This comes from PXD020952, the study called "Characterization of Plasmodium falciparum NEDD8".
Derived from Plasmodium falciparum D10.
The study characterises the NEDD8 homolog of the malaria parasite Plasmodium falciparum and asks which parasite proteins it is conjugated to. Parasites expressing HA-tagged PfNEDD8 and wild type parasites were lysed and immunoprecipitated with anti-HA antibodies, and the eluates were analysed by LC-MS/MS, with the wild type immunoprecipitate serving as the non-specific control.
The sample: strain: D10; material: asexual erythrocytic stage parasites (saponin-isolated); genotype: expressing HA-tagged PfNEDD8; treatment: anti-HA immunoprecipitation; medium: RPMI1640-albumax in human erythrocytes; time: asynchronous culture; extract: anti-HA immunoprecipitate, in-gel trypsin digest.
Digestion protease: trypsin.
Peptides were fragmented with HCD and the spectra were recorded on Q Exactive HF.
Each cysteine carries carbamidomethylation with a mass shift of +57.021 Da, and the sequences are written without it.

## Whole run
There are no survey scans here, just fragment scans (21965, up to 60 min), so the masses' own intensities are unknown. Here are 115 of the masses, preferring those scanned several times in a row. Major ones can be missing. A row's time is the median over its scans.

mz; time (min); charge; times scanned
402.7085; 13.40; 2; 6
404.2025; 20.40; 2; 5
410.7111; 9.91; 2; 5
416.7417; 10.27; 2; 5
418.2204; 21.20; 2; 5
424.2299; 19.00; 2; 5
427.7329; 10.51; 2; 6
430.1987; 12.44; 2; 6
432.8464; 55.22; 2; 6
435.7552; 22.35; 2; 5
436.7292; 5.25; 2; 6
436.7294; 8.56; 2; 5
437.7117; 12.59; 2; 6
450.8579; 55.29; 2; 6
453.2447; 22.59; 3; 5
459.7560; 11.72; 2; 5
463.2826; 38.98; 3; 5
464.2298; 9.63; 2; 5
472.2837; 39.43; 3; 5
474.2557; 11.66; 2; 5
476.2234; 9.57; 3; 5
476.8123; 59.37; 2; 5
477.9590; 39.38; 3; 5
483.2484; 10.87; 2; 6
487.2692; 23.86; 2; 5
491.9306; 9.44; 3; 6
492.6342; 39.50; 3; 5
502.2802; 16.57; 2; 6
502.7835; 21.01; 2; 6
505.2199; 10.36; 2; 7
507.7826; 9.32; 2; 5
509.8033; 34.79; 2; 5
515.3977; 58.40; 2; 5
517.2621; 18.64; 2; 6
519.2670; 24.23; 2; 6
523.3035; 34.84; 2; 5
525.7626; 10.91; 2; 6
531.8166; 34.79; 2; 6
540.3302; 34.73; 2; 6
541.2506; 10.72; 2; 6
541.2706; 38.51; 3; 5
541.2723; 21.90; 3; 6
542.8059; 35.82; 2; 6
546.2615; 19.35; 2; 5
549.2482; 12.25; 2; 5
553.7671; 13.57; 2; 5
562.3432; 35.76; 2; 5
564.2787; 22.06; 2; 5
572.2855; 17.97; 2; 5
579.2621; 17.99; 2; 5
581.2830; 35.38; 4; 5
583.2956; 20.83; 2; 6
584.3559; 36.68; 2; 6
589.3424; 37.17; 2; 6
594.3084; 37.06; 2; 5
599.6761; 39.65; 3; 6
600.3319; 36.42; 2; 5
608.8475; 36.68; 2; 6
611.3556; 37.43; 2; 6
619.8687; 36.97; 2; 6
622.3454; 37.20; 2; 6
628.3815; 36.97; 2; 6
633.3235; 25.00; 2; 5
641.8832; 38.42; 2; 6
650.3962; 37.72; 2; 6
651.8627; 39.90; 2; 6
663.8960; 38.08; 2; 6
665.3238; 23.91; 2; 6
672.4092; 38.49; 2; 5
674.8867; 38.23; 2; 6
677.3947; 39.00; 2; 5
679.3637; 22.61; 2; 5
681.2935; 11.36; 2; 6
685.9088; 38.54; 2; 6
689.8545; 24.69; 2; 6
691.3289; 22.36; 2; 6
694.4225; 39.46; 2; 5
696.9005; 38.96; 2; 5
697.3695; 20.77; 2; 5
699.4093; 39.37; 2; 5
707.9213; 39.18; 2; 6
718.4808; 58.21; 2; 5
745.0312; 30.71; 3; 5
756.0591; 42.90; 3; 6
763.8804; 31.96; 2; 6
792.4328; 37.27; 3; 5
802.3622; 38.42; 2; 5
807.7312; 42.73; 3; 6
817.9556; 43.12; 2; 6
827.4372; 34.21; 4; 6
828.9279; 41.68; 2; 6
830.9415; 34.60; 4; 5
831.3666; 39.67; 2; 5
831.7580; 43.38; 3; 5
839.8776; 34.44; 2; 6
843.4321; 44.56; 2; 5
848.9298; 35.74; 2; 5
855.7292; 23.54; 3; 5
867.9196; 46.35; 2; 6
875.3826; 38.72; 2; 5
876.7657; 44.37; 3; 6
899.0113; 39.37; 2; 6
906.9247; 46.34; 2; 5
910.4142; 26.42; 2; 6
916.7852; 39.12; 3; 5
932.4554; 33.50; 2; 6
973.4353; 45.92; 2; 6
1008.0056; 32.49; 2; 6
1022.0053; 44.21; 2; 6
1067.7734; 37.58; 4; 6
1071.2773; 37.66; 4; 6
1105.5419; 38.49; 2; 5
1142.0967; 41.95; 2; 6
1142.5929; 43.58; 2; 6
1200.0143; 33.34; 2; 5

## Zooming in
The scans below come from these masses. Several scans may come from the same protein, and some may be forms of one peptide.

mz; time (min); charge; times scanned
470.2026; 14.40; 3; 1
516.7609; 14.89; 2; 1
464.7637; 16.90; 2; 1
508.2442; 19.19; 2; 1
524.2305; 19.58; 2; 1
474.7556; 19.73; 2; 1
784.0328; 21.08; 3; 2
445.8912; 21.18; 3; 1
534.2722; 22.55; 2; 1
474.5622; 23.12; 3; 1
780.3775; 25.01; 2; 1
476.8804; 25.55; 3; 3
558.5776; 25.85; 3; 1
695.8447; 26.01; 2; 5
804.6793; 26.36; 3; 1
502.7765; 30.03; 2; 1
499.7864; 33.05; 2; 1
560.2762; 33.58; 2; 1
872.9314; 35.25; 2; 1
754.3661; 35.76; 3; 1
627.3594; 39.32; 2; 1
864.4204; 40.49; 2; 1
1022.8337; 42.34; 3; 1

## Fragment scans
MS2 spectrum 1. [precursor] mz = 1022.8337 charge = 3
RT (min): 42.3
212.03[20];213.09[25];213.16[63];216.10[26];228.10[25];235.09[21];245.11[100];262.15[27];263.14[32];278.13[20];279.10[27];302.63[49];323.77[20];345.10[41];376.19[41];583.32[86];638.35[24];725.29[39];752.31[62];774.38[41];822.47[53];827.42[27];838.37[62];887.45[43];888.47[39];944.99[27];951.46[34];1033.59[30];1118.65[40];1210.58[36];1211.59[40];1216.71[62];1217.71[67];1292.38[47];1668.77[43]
Top hit: no confident match

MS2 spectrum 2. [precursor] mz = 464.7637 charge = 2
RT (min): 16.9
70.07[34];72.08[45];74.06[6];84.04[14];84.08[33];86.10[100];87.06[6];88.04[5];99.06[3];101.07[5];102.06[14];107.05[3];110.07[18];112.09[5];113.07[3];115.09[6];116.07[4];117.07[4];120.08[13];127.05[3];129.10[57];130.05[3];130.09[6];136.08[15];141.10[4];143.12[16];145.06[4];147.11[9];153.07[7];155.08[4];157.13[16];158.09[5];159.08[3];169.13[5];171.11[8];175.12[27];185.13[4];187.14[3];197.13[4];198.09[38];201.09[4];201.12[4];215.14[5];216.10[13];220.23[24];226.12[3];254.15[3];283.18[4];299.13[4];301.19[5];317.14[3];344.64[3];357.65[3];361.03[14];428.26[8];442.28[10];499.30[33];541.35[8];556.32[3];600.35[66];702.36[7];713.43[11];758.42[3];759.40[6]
Top hit: GSAITGPVAR, near certain
Fragment annotation: 86.10 imm(L/I), 600.35 y6, 72.08 imm(V), 198.09 b3-H2O, 70.07 imm(P), 499.30 y5, 175.12 y1, 157.13 AI-CO internal, 143.12 VA-CO internal, 216.10 b3, 713.43 y7, 442.28 y4, 171.11 VA internal, 74.06 imm(T), 169.13 PV-CO internal, 215.14 IT internal, 158.09 y1-NH3, 112.09 imm(R-NH3), 145.06 b2, 117.07 a2, 155.08 GP internal, 185.13 AI internal, 197.13 PV internal, 159.08 SA internal, 127.05 b2-H2O, 254.15 GPV internal, 187.14 IT-CO internal

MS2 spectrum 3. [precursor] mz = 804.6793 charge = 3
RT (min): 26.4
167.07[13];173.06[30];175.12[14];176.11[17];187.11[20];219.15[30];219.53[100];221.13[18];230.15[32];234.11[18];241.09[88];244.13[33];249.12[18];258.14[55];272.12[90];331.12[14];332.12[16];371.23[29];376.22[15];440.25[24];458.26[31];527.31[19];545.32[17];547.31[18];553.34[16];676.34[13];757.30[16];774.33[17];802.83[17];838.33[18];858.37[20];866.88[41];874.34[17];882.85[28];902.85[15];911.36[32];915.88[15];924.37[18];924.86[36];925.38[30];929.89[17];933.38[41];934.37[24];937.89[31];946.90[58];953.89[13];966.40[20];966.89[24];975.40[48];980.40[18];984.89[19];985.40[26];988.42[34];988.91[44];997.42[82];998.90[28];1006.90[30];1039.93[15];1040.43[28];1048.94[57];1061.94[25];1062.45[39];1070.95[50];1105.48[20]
Top hit: GDVFTCSVMHEALHNHYTQK with a potassium ion in place of a proton (+37.956 Da) (unlocalised), toss-up
Fragment annotation: 272.12 b3, 946.90 y15++, 258.14 y2-NH3, 1070.95 y17++, 988.91 y16-NH3++, 866.88 y14++, 1062.45 y17-NH3++, 988.42 y16-H2O++, 244.13 a3, 937.89 y15-H2O++, 173.06 b2, 1061.94 y17-H2O++, 858.37 y14-NH3++, 376.22 y3, 676.34 y5

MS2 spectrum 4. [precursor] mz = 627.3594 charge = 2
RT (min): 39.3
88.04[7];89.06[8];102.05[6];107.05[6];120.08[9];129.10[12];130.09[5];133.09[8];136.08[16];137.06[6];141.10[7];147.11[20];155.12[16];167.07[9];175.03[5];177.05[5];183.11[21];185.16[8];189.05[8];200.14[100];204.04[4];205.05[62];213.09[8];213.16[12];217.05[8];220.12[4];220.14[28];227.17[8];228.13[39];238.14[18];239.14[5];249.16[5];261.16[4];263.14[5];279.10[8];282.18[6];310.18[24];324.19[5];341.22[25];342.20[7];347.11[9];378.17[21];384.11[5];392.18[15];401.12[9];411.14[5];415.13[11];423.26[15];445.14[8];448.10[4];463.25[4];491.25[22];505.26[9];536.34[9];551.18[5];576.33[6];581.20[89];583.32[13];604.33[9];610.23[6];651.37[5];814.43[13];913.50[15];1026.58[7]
Top hit: NLLVYDILYK, near certain
Fragment annotation: 200.14 a2, 228.13 b2, 341.22 b3, 310.18 y2, 491.25 LVYD internal, 378.17 VYD internal, 147.11 y1, 136.08 imm(Y), 392.18 YDI internal, 423.26 y3, 913.50 y7, 814.43 y6, 129.10 y1-H2O, 536.34 y4, 505.26 YDIL internal, 1026.58 y8, 342.20 DIL internal, 88.04 imm(D), 651.37 y5, 130.09 y1-NH3, 324.19 b3-NH3

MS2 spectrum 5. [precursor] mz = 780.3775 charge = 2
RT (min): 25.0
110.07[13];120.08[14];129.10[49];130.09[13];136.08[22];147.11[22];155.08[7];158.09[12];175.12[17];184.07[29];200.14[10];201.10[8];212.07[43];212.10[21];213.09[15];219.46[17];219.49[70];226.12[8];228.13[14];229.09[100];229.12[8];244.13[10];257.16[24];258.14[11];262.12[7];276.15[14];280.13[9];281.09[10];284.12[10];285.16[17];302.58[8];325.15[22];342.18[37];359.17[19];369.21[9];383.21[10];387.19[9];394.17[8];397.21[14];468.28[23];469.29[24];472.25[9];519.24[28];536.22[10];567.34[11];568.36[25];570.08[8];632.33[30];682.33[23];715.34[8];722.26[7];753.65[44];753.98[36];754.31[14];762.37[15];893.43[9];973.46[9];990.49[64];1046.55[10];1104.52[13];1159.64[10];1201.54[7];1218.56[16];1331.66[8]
Top hit: NNLNNPNFLNEEK, near certain
Fragment annotation: 229.09 b2, 990.49 y8, 129.10 y1-H2O, 212.07 b2-NH3, 342.18 b3, 632.33 y5, 519.24 y4, 325.15 b3-NH3, 147.11 y1, 212.10 NP internal, 359.17 PNF internal, 762.37 y6-NH3, 228.13 NL internal, 120.08 imm(F), 276.15 y2, 1104.52 y9, 130.09 y1-NH3, 258.14 y2-H2O, 200.14 NL-CO internal, 893.43 y7, 387.19 y3-H2O, 973.46 y8-NH3, 1331.66 y11, 715.34 PNFLNE internal, 201.10 a2, 1201.54 y10-NH3, 262.12 NF internal

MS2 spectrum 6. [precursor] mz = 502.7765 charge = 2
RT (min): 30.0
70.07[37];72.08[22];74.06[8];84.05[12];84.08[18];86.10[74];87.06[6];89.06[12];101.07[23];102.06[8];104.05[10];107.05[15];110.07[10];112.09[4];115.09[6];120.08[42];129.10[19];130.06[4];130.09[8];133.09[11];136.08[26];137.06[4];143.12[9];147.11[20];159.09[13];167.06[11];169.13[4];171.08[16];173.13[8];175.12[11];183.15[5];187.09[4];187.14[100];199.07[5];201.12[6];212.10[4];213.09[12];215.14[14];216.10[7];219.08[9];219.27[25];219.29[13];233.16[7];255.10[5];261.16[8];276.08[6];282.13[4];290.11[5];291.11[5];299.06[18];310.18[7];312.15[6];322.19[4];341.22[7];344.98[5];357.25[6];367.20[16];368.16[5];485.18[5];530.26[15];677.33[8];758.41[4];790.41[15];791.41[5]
Top hit: TILFYGYK, near certain
Fragment annotation: 187.14 a2, 86.10 imm(L/I), 120.08 imm(F), 136.08 imm(Y), 147.11 y1, 129.10 y1-H2O, 84.08 imm(K-NH3), 367.20 y3, 790.41 y6, 530.26 y4, 215.14 b2, 130.09 y1-NH3, 74.06 a1, 261.16 LF internal, 677.33 y5, 310.18 y2, 233.16 LF-CO internal

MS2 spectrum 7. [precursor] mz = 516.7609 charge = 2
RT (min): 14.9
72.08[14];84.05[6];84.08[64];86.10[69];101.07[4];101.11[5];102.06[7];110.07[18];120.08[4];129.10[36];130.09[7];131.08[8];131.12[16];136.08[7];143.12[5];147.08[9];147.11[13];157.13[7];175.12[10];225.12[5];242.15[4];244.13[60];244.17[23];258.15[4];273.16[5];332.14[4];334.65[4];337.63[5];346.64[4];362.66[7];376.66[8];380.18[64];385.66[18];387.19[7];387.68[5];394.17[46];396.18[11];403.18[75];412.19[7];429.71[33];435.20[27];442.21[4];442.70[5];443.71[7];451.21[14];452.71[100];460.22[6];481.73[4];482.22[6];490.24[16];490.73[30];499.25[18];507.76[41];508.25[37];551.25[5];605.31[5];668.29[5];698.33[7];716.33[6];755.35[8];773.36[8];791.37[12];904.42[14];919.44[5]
Top hit: LQGEIAHVK plus a calcium ion in place of two protons (+37.947 Da), site not determined, very likely
Fragment annotation: 86.10 imm(L/I), 84.08 imm(K-NH3), 394.17 b7++, 507.76 precursor-H2O++, 508.25 precursor-NH3++, 129.10 y1-H2O, 435.20 b8-NH3++, 110.07 imm(H), 385.66 b7-NH3++, 72.08 imm(V), 451.21 y8-H2O++, 147.11 y1, 791.37 y7, 773.36 y7-H2O, 443.71 b8++, 387.19 y7-H2O++, 130.09 y1-NH3, 84.05 imm(Q-NH3), 716.33 y6-H2O, 460.22 y8++, 101.11 imm(K), 387.68 y7-NH3++, 919.44 y8, 225.12 b2-NH3, 101.07 imm(Q), 242.15 b2

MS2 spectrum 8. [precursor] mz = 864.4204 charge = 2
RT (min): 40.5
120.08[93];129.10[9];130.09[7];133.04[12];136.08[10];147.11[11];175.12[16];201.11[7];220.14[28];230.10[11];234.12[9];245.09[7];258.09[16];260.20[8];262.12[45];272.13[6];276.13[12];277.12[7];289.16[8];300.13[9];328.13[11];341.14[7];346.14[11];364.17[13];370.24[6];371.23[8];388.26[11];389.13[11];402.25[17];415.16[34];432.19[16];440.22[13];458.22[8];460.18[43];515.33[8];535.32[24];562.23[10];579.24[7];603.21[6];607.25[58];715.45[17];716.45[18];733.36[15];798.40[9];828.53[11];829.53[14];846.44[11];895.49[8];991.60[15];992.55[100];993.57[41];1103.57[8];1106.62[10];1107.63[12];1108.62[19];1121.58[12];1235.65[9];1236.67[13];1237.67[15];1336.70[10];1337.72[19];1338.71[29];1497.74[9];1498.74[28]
Top hit: [Gln->pyro-Glu]-QSFNFEPSSSVFQIK, near certain
Fragment annotation: 992.55 y9, 120.08 imm(F), 607.25 b5, 460.18 b4, 535.32 y4, 432.19 a4, 1121.58 y10, 346.14 b3, 147.11 y1, 388.26 y3, 328.13 b3-H2O, 129.10 y1-H2O, 371.23 y3-NH3, 458.22 PSSSV internal, 260.20 y2, 895.49 y8, 1103.57 y10-H2O, 130.09 y1-NH3, 370.24 y3-H2O

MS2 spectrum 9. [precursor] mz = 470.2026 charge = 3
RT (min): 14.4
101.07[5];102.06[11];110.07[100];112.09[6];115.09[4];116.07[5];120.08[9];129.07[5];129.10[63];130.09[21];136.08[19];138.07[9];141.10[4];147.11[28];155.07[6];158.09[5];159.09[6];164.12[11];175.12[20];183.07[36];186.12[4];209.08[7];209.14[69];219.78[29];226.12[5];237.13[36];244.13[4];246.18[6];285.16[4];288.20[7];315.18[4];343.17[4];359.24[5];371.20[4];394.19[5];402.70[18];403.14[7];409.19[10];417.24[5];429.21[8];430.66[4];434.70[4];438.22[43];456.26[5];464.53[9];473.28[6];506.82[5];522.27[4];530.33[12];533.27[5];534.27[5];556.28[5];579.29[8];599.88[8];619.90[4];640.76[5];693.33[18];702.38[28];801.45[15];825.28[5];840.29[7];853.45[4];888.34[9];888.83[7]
Top hit: KNHEEEMNALR plus a calcium ion in place of two protons (+37.947 Da), site not determined, likely
Fragment annotation: 110.07 imm(H), 175.12 y1, 102.06 imm(E), 464.53 precursor-NH3+++, 403.14 b6++, 288.20 y2, 473.28 y4, 112.09 imm(R-NH3), 456.26 y4-NH3, 359.24 y3, 158.09 y1-NH3, 640.76 y10++, 226.12 b2-NH3

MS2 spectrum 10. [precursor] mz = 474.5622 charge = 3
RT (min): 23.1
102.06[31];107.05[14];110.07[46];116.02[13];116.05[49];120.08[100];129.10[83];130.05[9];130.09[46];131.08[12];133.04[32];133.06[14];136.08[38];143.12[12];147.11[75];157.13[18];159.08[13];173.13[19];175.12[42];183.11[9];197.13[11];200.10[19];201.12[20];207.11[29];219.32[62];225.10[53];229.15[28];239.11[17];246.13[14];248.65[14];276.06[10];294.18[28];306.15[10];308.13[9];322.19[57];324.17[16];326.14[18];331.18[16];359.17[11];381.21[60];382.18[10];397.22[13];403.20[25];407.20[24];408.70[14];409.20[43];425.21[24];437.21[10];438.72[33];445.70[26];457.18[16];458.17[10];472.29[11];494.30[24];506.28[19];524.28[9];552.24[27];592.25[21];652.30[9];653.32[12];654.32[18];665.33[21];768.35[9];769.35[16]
Top hit: VSHTVEDCLSFK, near certain
Fragment annotation: 120.08 imm(F), 129.10 y1-H2O, 147.11 y1, 381.21 y3, 110.07 imm(H), 130.09 y1-NH3, 133.04 imm(C(cam)), 102.06 imm(E), 294.18 y2, 425.21 b4, 494.30 y4, 407.20 b4-H2O, 506.28 b5-H2O, 654.32 y5, 326.14 SHT internal, 769.35 y6, 324.17 b3, 397.22 a4, 653.32 b6, 306.15 b3-H2O, 308.13 SHT-H2O internal, 768.35 b7, 524.28 b5

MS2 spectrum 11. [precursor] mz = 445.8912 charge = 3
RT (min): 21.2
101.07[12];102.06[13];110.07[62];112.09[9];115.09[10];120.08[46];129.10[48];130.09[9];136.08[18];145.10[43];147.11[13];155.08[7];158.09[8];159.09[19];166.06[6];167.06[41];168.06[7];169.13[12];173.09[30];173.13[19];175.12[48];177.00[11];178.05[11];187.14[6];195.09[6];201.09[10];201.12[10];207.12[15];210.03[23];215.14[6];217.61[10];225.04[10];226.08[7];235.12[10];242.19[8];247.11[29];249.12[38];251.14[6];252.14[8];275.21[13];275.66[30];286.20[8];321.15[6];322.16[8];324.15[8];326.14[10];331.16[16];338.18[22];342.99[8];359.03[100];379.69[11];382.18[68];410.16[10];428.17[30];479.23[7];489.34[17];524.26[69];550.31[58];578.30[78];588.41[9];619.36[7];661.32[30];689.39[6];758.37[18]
Top hit: [Gln->pyro-Glu]-QNRPVPHWYR, very likely
Fragment annotation: 578.30 b5, 524.26 y3, 382.18 b3, 110.07 imm(H), 550.31 a5, 175.12 y1, 661.32 y4, 338.18 y2, 159.09 imm(W), 758.37 y5, 136.08 imm(Y), 331.16 y4++, 101.07 imm(Q), 379.69 y5++, 112.09 imm(R-NH3), 158.09 y1-NH3, 226.08 b2, 479.23 b4, 321.15 y2-NH3

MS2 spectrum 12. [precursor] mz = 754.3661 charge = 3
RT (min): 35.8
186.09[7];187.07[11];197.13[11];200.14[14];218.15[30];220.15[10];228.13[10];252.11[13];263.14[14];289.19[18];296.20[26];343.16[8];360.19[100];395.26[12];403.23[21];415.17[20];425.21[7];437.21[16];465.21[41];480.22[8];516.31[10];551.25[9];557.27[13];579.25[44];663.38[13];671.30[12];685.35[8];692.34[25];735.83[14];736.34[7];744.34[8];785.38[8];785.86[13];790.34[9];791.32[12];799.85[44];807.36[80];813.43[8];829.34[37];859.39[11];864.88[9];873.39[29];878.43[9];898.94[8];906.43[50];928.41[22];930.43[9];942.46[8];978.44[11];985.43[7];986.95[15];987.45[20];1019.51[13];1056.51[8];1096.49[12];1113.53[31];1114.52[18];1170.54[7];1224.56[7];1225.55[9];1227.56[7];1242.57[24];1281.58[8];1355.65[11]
Top hit: no confident match

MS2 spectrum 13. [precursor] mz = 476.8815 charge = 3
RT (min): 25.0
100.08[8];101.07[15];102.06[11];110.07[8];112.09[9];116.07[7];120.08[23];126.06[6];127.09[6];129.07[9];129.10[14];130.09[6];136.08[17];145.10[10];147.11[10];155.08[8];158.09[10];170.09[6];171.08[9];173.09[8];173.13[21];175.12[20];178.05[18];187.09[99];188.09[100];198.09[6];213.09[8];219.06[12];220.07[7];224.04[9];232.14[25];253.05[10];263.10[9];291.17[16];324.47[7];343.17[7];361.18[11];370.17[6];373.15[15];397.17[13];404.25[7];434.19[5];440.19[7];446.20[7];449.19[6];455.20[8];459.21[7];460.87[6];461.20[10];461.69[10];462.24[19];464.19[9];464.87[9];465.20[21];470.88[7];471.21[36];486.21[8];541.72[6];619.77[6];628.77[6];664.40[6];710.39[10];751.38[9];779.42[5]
Top hit: QSLEASLAETEGR, carrying a potassium ion in place of a proton (+37.956 Da) at an undetermined site, toss-up
Fragment annotation: 471.21 precursor-NH3+++, 232.14 y2, 175.12 y1, 462.24 y4, 101.07 a1, 361.18 y3, 102.06 imm(E), 158.09 y1-NH3, 112.09 imm(R-NH3), 486.21 y9++, 470.88 precursor-H2O+++, 343.17 y3-H2O, 541.72 y10-H2O++, 198.09 b2-H2O

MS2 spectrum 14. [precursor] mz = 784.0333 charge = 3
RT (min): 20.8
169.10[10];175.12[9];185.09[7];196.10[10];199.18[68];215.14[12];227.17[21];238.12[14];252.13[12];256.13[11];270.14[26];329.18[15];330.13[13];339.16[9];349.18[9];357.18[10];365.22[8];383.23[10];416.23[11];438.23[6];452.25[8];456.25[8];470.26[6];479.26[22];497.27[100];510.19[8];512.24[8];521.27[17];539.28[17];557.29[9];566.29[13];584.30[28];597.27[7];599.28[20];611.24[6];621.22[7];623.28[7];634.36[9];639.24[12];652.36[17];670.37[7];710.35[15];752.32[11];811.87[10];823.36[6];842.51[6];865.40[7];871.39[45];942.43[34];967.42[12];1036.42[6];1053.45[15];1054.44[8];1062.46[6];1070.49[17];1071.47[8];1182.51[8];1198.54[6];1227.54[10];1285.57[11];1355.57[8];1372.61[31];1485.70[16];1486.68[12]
Top hit: LLEGEDAHLSSQQASGQSYSSR, near certain
Fragment annotation: 199.18 a2, 871.39 y8, 942.43 y9, 1372.61 y13, 227.17 b2, 599.28 y5, 1070.49 y10, 1485.70 y14, 1053.45 y10-NH3, 1285.57 y12, 811.87 y15++, 175.12 y1, 349.18 y3, 512.24 y4, 1355.57 y13-NH3, 865.40 b8, 1198.54 y11, 1062.46 y20++

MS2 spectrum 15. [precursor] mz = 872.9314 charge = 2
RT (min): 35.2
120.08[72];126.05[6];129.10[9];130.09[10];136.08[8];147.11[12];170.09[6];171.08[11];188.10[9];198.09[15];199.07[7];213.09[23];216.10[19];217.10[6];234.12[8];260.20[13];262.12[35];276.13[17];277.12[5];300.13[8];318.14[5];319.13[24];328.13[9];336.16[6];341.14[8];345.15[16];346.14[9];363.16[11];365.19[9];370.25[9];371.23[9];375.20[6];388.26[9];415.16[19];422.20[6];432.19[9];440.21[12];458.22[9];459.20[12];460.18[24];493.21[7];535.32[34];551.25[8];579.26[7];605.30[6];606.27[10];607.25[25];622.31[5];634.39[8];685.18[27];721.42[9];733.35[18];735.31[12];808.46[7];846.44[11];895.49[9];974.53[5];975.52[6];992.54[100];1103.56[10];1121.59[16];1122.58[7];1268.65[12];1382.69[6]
Compared with scan 8, the neutral mass is about 17.02 Da heavier. Recurring here: scan 8's y1, y2, y3, y4, y8, y9 and y10. Shifted by that mass: that scan's b3 to 363.16.
Top hit: QSFNFEPSSSVFQIK, near certain
Fragment annotation: 992.54 y9, 120.08 imm(F), 262.12 FN internal, 535.32 y4, 607.25 b5-NH3, 460.18 b4-NH3, 216.10 b2, 276.13 FQ internal, 1121.59 y10, 345.15 b3-H2O, 198.09 b2-H2O, 260.20 y2, 147.11 y1, 1268.65 y11, 459.20 b4-H2O, 735.31 b6-H2O, 363.16 b3, 606.27 b5-H2O, 130.09 y1-NH3, 1103.56 y10-H2O, 129.10 y1-H2O, 388.26 y3, 721.42 y6, 370.25 y3-H2O, 458.22 PSSSV internal, 371.23 y3-NH3, 188.10 a2, 895.49 y8, 346.14 b3-NH3, 234.12 FN-CO internal, 634.39 y5, 808.46 y7, 199.07 b2-NH3, 975.52 y9-NH3, 1382.69 y12, 375.20 VFQ internal, 605.30 PSSSVF internal, 974.53 y9-H2O, 277.12 FE internal

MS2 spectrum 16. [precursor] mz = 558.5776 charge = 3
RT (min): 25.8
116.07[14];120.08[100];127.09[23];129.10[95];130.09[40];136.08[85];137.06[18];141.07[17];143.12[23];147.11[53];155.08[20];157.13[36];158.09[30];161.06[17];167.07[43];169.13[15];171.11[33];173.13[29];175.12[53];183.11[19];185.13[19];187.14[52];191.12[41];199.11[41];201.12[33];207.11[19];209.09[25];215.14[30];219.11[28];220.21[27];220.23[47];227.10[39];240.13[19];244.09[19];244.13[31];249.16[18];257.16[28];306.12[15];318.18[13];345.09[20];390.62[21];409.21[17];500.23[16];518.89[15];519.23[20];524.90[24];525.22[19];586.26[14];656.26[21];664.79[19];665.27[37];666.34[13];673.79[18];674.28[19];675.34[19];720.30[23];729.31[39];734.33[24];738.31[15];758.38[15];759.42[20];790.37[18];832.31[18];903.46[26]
Top hit: TPEVDDEALEKFDK + a calcium ion in place of two protons (+37.947 Da) (site open), toss-up
Fragment annotation: 120.08 imm(F), 129.10 y1-H2O, 147.11 y1, 199.11 b2, 130.09 y1-NH3, 729.31 y12-H2O++, 665.27 y11-NH3++, 171.11 a2, 244.13 y2-H2O, 524.90 y13+++, 664.79 y11-H2O++, 674.28 y11++ isotope, 673.79 y11++, 409.21 y3, 738.31 y12++, 666.34 y5

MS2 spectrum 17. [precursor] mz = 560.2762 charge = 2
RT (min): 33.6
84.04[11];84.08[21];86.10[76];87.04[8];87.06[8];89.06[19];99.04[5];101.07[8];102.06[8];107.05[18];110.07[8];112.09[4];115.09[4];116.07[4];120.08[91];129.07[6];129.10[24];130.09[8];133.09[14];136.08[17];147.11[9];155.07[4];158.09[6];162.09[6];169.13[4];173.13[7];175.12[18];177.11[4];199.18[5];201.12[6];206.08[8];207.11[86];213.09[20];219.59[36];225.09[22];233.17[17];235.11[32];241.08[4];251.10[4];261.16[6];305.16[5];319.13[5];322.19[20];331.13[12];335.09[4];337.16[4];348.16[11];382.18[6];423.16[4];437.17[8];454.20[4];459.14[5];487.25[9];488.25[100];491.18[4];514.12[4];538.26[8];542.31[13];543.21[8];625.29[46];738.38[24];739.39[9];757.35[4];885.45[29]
Top hit: SFFLSSEFR, near certain
Fragment annotation: 120.08 imm(F), 207.11 a2, 86.10 imm(L/I), 625.29 y5, 235.11 b2, 885.45 y7, 738.38 y6, 322.19 y2, 175.12 y1, 233.17 FL-CO internal, 84.04 imm(E-H2O), 538.26 y4, 102.06 imm(E), 173.13 LS-CO internal, 201.12 LS internal, 158.09 y1-NH3, 261.16 FL internal, 382.18 b3, 305.16 y2-NH3, 112.09 imm(R-NH3)

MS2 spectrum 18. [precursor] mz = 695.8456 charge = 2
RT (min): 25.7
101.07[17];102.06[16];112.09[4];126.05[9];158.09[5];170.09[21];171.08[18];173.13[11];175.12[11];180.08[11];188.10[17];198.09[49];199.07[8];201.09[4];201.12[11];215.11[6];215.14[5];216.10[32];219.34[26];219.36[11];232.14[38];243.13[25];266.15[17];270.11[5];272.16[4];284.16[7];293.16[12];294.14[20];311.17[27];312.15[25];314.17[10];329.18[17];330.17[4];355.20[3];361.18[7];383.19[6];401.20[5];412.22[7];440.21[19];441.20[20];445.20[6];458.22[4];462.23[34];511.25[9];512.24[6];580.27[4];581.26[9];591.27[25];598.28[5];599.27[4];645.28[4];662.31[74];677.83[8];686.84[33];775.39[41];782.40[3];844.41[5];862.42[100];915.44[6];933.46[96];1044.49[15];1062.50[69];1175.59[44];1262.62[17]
Top hit: QSLEASLAETEGR, near certain
Fragment annotation: 862.42 y8, 933.46 y9, 662.31 y6, 1062.50 y10, 198.09 b2-H2O, 1175.59 y11, 775.39 y7, 232.14 y2, 462.23 y4, 686.84 precursor-H2O++, 216.10 b2, 311.17 b3-H2O, 243.13 LE internal, 312.15 b3-NH3, 591.27 y5, 441.20 b4-NH3, 440.21 b4-H2O, 101.07 a1, 188.10 a2, 1262.62 y12, 329.18 b3, 102.06 imm(E), 1044.49 y10-H2O, 173.13 SL-CO internal, 175.12 y1, 201.12 SL internal, 314.17 LEA internal, 511.25 b5-H2O, 199.07 b2-NH3, 361.18 y3, 915.44 y9-H2O, 215.11 y2-NH3, 512.24 b5-NH3, 445.20 y4-NH3, 844.41 y8-H2O, 158.09 y1-NH3, 401.20 SLEA internal, 215.14 LE-CO internal, 598.28 b6-H2O, 112.09 imm(R-NH3), 645.28 y6-NH3, 458.22 b4, 201.09 EA internal, 330.17 SLE internal, 272.16 ASL internal, 599.27 b6-NH3, 782.40 b8-H2O

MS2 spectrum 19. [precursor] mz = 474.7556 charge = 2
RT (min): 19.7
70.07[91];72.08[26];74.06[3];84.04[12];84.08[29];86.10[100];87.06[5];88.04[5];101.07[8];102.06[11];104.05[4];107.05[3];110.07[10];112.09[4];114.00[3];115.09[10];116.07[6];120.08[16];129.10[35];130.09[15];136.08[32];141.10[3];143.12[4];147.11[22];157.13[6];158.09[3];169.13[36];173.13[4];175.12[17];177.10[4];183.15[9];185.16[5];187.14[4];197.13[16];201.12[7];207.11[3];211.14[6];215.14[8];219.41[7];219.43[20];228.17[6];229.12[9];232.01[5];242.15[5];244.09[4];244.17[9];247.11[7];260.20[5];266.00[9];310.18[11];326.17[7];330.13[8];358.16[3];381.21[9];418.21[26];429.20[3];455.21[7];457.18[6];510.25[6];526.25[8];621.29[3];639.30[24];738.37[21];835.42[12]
Top hit: IPDELAYK, likely; alternatively LPVEEAYK, long shot; alternatively IPS[Formyl]ESFLK, long shot
Fragment annotation (top candidate): 86.10 imm(L/I), 70.07 imm(P), 129.10 y1-H2O, 136.08 imm(Y), 84.08 imm(K-NH3), 418.21 y7++, 147.11 y1, 738.37 y6, 130.09 y1-NH3, 835.42 y7, 84.04 imm(E-H2O), 310.18 y2, 102.06 imm(E), 381.21 y3, 183.15 a2, 526.25 PDELA internal, 326.17 b3, 455.21 b4, 211.14 b2, 88.04 imm(D), 429.20 DELA internal, 358.16 DEL internal

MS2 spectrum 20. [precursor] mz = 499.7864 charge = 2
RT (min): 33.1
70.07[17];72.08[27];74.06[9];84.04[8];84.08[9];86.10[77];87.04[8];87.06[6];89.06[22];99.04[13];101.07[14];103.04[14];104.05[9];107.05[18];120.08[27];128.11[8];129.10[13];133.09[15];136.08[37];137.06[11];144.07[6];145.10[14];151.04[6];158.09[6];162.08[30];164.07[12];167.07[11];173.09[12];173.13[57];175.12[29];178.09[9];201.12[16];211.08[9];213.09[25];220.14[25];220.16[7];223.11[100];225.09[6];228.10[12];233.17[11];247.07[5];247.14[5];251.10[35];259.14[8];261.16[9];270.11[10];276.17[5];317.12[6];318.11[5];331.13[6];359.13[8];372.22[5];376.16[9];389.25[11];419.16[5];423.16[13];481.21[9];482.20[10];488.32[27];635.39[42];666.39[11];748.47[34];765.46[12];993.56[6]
Top hit: SYLFVLTR, near certain
Fragment annotation: 223.11 a2, 86.10 imm(L/I), 635.39 y5, 136.08 imm(Y), 251.10 b2, 748.47 y6, 175.12 y1, 120.08 imm(F), 488.32 y4, 72.08 imm(V), 233.17 LF-CO internal, 389.25 y3, 261.16 LF internal, 74.06 imm(T), 259.14 y2-NH3, 158.09 y1-NH3, 276.17 y2, 372.22 y3-NH3, 247.14 FV internal

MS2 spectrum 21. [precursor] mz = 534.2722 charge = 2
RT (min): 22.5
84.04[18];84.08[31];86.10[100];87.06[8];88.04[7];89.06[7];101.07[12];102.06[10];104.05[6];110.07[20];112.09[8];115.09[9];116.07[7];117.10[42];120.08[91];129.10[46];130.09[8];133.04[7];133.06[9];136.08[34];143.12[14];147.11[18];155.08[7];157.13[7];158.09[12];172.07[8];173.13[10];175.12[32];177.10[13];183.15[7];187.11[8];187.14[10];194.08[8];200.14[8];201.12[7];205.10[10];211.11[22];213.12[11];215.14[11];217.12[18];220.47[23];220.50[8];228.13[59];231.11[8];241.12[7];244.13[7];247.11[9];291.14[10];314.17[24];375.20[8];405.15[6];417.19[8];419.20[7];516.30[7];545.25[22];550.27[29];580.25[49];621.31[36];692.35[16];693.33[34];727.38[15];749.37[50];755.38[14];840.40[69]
Top hit: VQFLGTCSR, very likely
Fragment annotation: 86.10 imm(L/I), 120.08 imm(F), 840.40 y7, 228.13 b2, 580.25 y5, 693.33 y6, 175.12 y1, 211.11 b2-NH3, 84.04 imm(Q-NH3), 101.07 imm(Q), 158.09 y1-NH3, 112.09 imm(R-NH3), 375.20 b3, 200.14 a2, 133.04 imm(C(cam)), 405.15 y3-NH3

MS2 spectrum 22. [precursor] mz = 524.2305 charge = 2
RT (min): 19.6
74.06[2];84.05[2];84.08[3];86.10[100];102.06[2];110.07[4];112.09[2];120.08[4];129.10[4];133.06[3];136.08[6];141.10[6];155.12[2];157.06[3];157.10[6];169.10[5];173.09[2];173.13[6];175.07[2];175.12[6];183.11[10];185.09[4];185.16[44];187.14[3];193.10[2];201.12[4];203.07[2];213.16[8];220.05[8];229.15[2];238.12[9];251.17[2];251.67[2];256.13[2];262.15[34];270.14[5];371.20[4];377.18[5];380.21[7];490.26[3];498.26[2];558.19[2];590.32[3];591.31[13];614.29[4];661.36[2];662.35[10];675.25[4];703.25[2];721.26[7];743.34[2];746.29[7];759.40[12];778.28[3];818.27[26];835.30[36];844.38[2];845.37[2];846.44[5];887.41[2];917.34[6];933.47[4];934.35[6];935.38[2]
Top hit: SDTEFYER selected as M+1, long shot
Fragment annotation: 136.08 imm(Y), 175.12 y1, 120.08 imm(F), 614.29 y4, 84.05 imm(E-H2O), 203.07 b2, 175.07 a2, 74.06 imm(T), 845.37 y6 isotope, 112.09 imm(R-NH3), 743.34 y5, 844.38 y6, 102.06 imm(E)

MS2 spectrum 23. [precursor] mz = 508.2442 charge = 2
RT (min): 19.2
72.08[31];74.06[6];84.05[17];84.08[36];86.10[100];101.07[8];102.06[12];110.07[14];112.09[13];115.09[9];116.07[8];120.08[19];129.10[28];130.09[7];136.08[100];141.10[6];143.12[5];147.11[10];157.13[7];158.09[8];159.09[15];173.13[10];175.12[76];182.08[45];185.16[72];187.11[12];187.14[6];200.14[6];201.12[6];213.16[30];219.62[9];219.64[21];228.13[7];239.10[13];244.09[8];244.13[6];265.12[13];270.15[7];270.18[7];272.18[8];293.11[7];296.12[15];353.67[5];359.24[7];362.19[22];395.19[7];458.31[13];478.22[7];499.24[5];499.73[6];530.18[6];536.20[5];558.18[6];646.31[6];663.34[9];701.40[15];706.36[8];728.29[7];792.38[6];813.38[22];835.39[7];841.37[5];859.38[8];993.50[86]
Top hit: YENEVALR + a sodium ion in place of a proton (+21.982 Da) (site open), very likely
Fragment annotation: 86.10 imm(L/I), 136.08 imm(Y), 175.12 y1, 72.08 imm(V), 813.38 a7, 362.19 y6++, 84.05 imm(E-H2O), 112.09 imm(R-NH3), 458.31 y4, 265.12 a2, 102.06 imm(E), 158.09 y1-NH3, 293.11 b2, 728.29 b6, 359.24 y3, 835.39 y7-NH3, 558.18 b4, 499.73 precursor-NH3++, 499.24 precursor-H2O++, 353.67 y6-NH3++, 841.37 b7

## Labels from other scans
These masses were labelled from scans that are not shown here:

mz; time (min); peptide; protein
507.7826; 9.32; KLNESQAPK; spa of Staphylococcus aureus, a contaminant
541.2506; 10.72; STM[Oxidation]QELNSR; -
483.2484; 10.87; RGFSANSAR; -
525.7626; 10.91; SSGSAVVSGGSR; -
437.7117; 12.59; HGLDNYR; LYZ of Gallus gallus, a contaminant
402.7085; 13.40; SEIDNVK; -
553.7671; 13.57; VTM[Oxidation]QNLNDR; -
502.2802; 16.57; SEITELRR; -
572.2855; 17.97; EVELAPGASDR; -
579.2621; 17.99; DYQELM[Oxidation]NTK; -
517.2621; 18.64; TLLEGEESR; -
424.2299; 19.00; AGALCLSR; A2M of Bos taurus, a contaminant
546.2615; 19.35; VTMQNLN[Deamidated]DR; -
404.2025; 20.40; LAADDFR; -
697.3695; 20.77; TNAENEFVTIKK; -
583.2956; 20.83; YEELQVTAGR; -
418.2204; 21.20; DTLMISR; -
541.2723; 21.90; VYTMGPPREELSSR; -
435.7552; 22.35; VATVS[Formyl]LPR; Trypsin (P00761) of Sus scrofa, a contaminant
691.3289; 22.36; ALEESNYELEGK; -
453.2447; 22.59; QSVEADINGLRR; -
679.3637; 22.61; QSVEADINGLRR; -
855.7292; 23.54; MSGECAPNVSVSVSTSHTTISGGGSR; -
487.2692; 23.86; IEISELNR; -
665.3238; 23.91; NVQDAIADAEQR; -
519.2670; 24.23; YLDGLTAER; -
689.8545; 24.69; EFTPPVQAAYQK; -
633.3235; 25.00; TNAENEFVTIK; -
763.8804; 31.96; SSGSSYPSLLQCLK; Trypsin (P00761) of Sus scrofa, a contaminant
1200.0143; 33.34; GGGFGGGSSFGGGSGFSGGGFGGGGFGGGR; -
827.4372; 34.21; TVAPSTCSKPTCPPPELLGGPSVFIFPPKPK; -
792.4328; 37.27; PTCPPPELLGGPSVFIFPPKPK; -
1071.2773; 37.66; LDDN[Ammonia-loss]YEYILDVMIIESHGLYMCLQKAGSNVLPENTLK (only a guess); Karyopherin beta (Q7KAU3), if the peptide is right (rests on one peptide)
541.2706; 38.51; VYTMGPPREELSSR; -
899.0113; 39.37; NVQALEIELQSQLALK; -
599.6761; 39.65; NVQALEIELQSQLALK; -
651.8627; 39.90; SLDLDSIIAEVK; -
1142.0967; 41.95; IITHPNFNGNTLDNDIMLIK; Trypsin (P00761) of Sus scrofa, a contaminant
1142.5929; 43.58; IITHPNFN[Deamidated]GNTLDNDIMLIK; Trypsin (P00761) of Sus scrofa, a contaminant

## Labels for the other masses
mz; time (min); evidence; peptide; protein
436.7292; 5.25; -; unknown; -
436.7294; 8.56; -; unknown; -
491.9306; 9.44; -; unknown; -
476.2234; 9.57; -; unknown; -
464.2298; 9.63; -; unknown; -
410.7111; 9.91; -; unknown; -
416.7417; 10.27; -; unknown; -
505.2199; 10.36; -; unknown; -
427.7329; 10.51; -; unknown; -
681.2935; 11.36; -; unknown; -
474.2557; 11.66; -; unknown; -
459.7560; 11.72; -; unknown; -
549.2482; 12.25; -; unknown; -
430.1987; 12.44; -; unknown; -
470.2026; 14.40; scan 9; KNHEEEMNALR, carrying a calcium ion in place of two protons (+37.947 Da) at an undetermined site (uncertain); -
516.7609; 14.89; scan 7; LQGEIAHVK + a calcium ion in place of two protons (+37.947 Da) (site open); -
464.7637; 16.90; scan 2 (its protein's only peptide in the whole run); GSAITGPVAR; 60S ribosomal protein L23, putative (Q8IE09) (rests on one peptide)
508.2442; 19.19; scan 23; YENEVALR and a sodium ion in place of a proton (+21.982 Da), position not fixed by the fragments; -
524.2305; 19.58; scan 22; SDTEFYER selected as M+1 (only a guess); CPSF (Cleavage and polyadenylation specific factor), subunit A, putative (O77380), if the peptide is right
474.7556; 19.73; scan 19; IPDELAYK (uncertain); -
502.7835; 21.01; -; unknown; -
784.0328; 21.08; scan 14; LLEGEDAHLSSQQASGQSYSSR; -
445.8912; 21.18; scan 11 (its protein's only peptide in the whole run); [Gln->pyro-Glu]-QNRPVPHWYR; 60S ribosomal protein L39 (C0H4H3) (rests on one peptide)
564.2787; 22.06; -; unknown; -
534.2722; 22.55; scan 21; VQFLGTCSR; CPSF (Cleavage and polyadenylation specific factor), subunit A, putative (O77380)
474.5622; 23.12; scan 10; VSHTVEDCLSFK; C3 of Bos taurus, a contaminant
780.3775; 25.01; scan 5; NNLNNPNFLNEEK; CPSF (Cleavage and polyadenylation specific factor), subunit A, putative (O77380)
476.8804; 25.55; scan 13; QSLEASLAETEGR with a potassium ion in place of a proton (+37.956 Da); the site is not settled (only a guess); -
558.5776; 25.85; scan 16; TPEVDDEALEKFDK and a calcium ion in place of two protons (+37.947 Da), position not fixed by the fragments (only a guess); LGB of Bos taurus, a contaminant, if the peptide is right
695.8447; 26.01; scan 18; QSLEASLAETEGR; -
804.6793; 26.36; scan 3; GDVFTCSVMHEALHNHYTQK with a potassium ion in place of a proton (+37.956 Da) (unlocalised) (only a guess); -
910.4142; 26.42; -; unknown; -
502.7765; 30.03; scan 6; TILFYGYK; CPSF (Cleavage and polyadenylation specific factor), subunit A, putative (O77380)
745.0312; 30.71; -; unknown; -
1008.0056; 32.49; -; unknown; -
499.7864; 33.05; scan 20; SYLFVLTR; CPSF (Cleavage and polyadenylation specific factor), subunit A, putative (O77380)
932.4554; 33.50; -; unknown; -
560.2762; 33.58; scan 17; SFFLSSEFR; CPSF (Cleavage and polyadenylation specific factor), subunit A, putative (O77380)
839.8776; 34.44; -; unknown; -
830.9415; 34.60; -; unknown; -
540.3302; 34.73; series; probably a PEG-type polymer or detergent, in a series with steps of C2H4O; -
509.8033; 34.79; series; probably a PEG-type polymer or detergent, in a series with steps of C2H4O; -
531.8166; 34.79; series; probably a PEG-type polymer or detergent, in a series with steps of C2H4O; -
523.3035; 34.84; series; probably a PEG-type polymer or detergent, in a series with steps of C2H4O; -
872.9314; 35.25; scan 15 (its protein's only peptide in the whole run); QSFNFEPSSSVFQIK; Ubiquitin-like protein nedd8 homologue, putative (Q8IEI4) (rests on one peptide)
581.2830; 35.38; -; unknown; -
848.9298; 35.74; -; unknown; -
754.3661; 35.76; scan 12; unknown; -
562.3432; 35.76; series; probably a PEG-type polymer or detergent, in a series with steps of C2H4O; -
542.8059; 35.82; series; probably a PEG-type polymer or detergent, in a series with steps of C2H4O; -
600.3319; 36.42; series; probably a PEG-type polymer or detergent, in a series with steps of C2H4O; -
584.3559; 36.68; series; probably a PEG-type polymer or detergent, in a series with steps of C2H4O; -
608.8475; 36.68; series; probably a PEG-type polymer or detergent, in a series with steps of C2H4O; -
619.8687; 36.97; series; probably a PEG-type polymer or detergent, in a series with steps of C2H4O; -
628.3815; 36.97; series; probably a PEG-type polymer or detergent, in a series with steps of C2H4O; -
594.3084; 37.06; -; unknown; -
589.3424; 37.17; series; probably a PEG-type polymer or detergent, in a series with steps of C2H4O; -
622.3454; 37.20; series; probably a PEG-type polymer or detergent, in a series with steps of C2H4O; -
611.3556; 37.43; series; probably a PEG-type polymer or detergent, in a series with steps of C2H4O; -
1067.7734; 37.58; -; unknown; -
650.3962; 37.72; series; probably a PEG-type polymer or detergent, in a series with steps of C2H4O; -
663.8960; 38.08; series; probably a PEG-type polymer or detergent, in a series with steps of C2H4O; -
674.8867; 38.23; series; probably a PEG-type polymer or detergent, in a series with steps of C2H4O; -
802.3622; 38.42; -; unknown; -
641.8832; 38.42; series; probably a PEG-type polymer or detergent, in a series with steps of C2H4O; -
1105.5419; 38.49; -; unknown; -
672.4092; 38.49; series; probably a PEG-type polymer or detergent, in a series with steps of C2H4O; -
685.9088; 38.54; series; probably a PEG-type polymer or detergent, in a series with steps of C2H4O; -
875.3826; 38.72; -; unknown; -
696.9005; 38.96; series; probably a PEG-type polymer or detergent, in a series with steps of C2H4O; -
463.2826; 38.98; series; probably a PEG-type polymer or detergent, in a series with steps of C2H4O; -
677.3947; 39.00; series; probably a PEG-type polymer or detergent, in a series with steps of C2H4O; -
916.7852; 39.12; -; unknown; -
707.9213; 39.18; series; probably a PEG-type polymer or detergent, in a series with steps of C2H4O; -
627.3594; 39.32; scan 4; NLLVYDILYK; WD repeat-containing protein, putative (O97292)
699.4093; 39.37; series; probably a PEG-type polymer or detergent, in a series with steps of C2H4O; -
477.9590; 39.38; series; probably a PEG-type polymer or detergent, in a series with steps of C2H4O; -
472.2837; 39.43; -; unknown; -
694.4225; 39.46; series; probably a PEG-type polymer or detergent, in a series with steps of C2H4O; -
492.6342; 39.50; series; probably a PEG-type polymer or detergent, in a series with steps of C2H4O; -
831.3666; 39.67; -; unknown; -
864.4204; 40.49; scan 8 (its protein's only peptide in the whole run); [Gln->pyro-Glu]-QSFNFEPSSSVFQIK; Ubiquitin-like protein nedd8 homologue, putative (Q8IEI4) (rests on one peptide)
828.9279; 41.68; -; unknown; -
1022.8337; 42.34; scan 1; unknown; -
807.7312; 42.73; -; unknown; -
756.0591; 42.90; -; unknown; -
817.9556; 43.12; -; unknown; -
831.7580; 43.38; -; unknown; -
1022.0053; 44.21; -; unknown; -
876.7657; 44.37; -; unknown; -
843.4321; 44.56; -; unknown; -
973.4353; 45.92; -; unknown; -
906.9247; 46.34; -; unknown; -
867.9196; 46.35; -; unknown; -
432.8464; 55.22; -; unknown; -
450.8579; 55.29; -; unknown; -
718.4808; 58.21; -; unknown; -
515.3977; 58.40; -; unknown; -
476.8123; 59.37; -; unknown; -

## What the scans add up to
- Scans 5, 6, 17, 20 and 21: 5 peptides of CPSF (Cleavage and polyadenylation specific factor), subunit A, putative (PF3D7_0317700, O77380). These scans cover residues 86-93, 139-146, 645-653, 755-763 and 1272-1284 of its 2870 residues. Scan 22 may belong here too.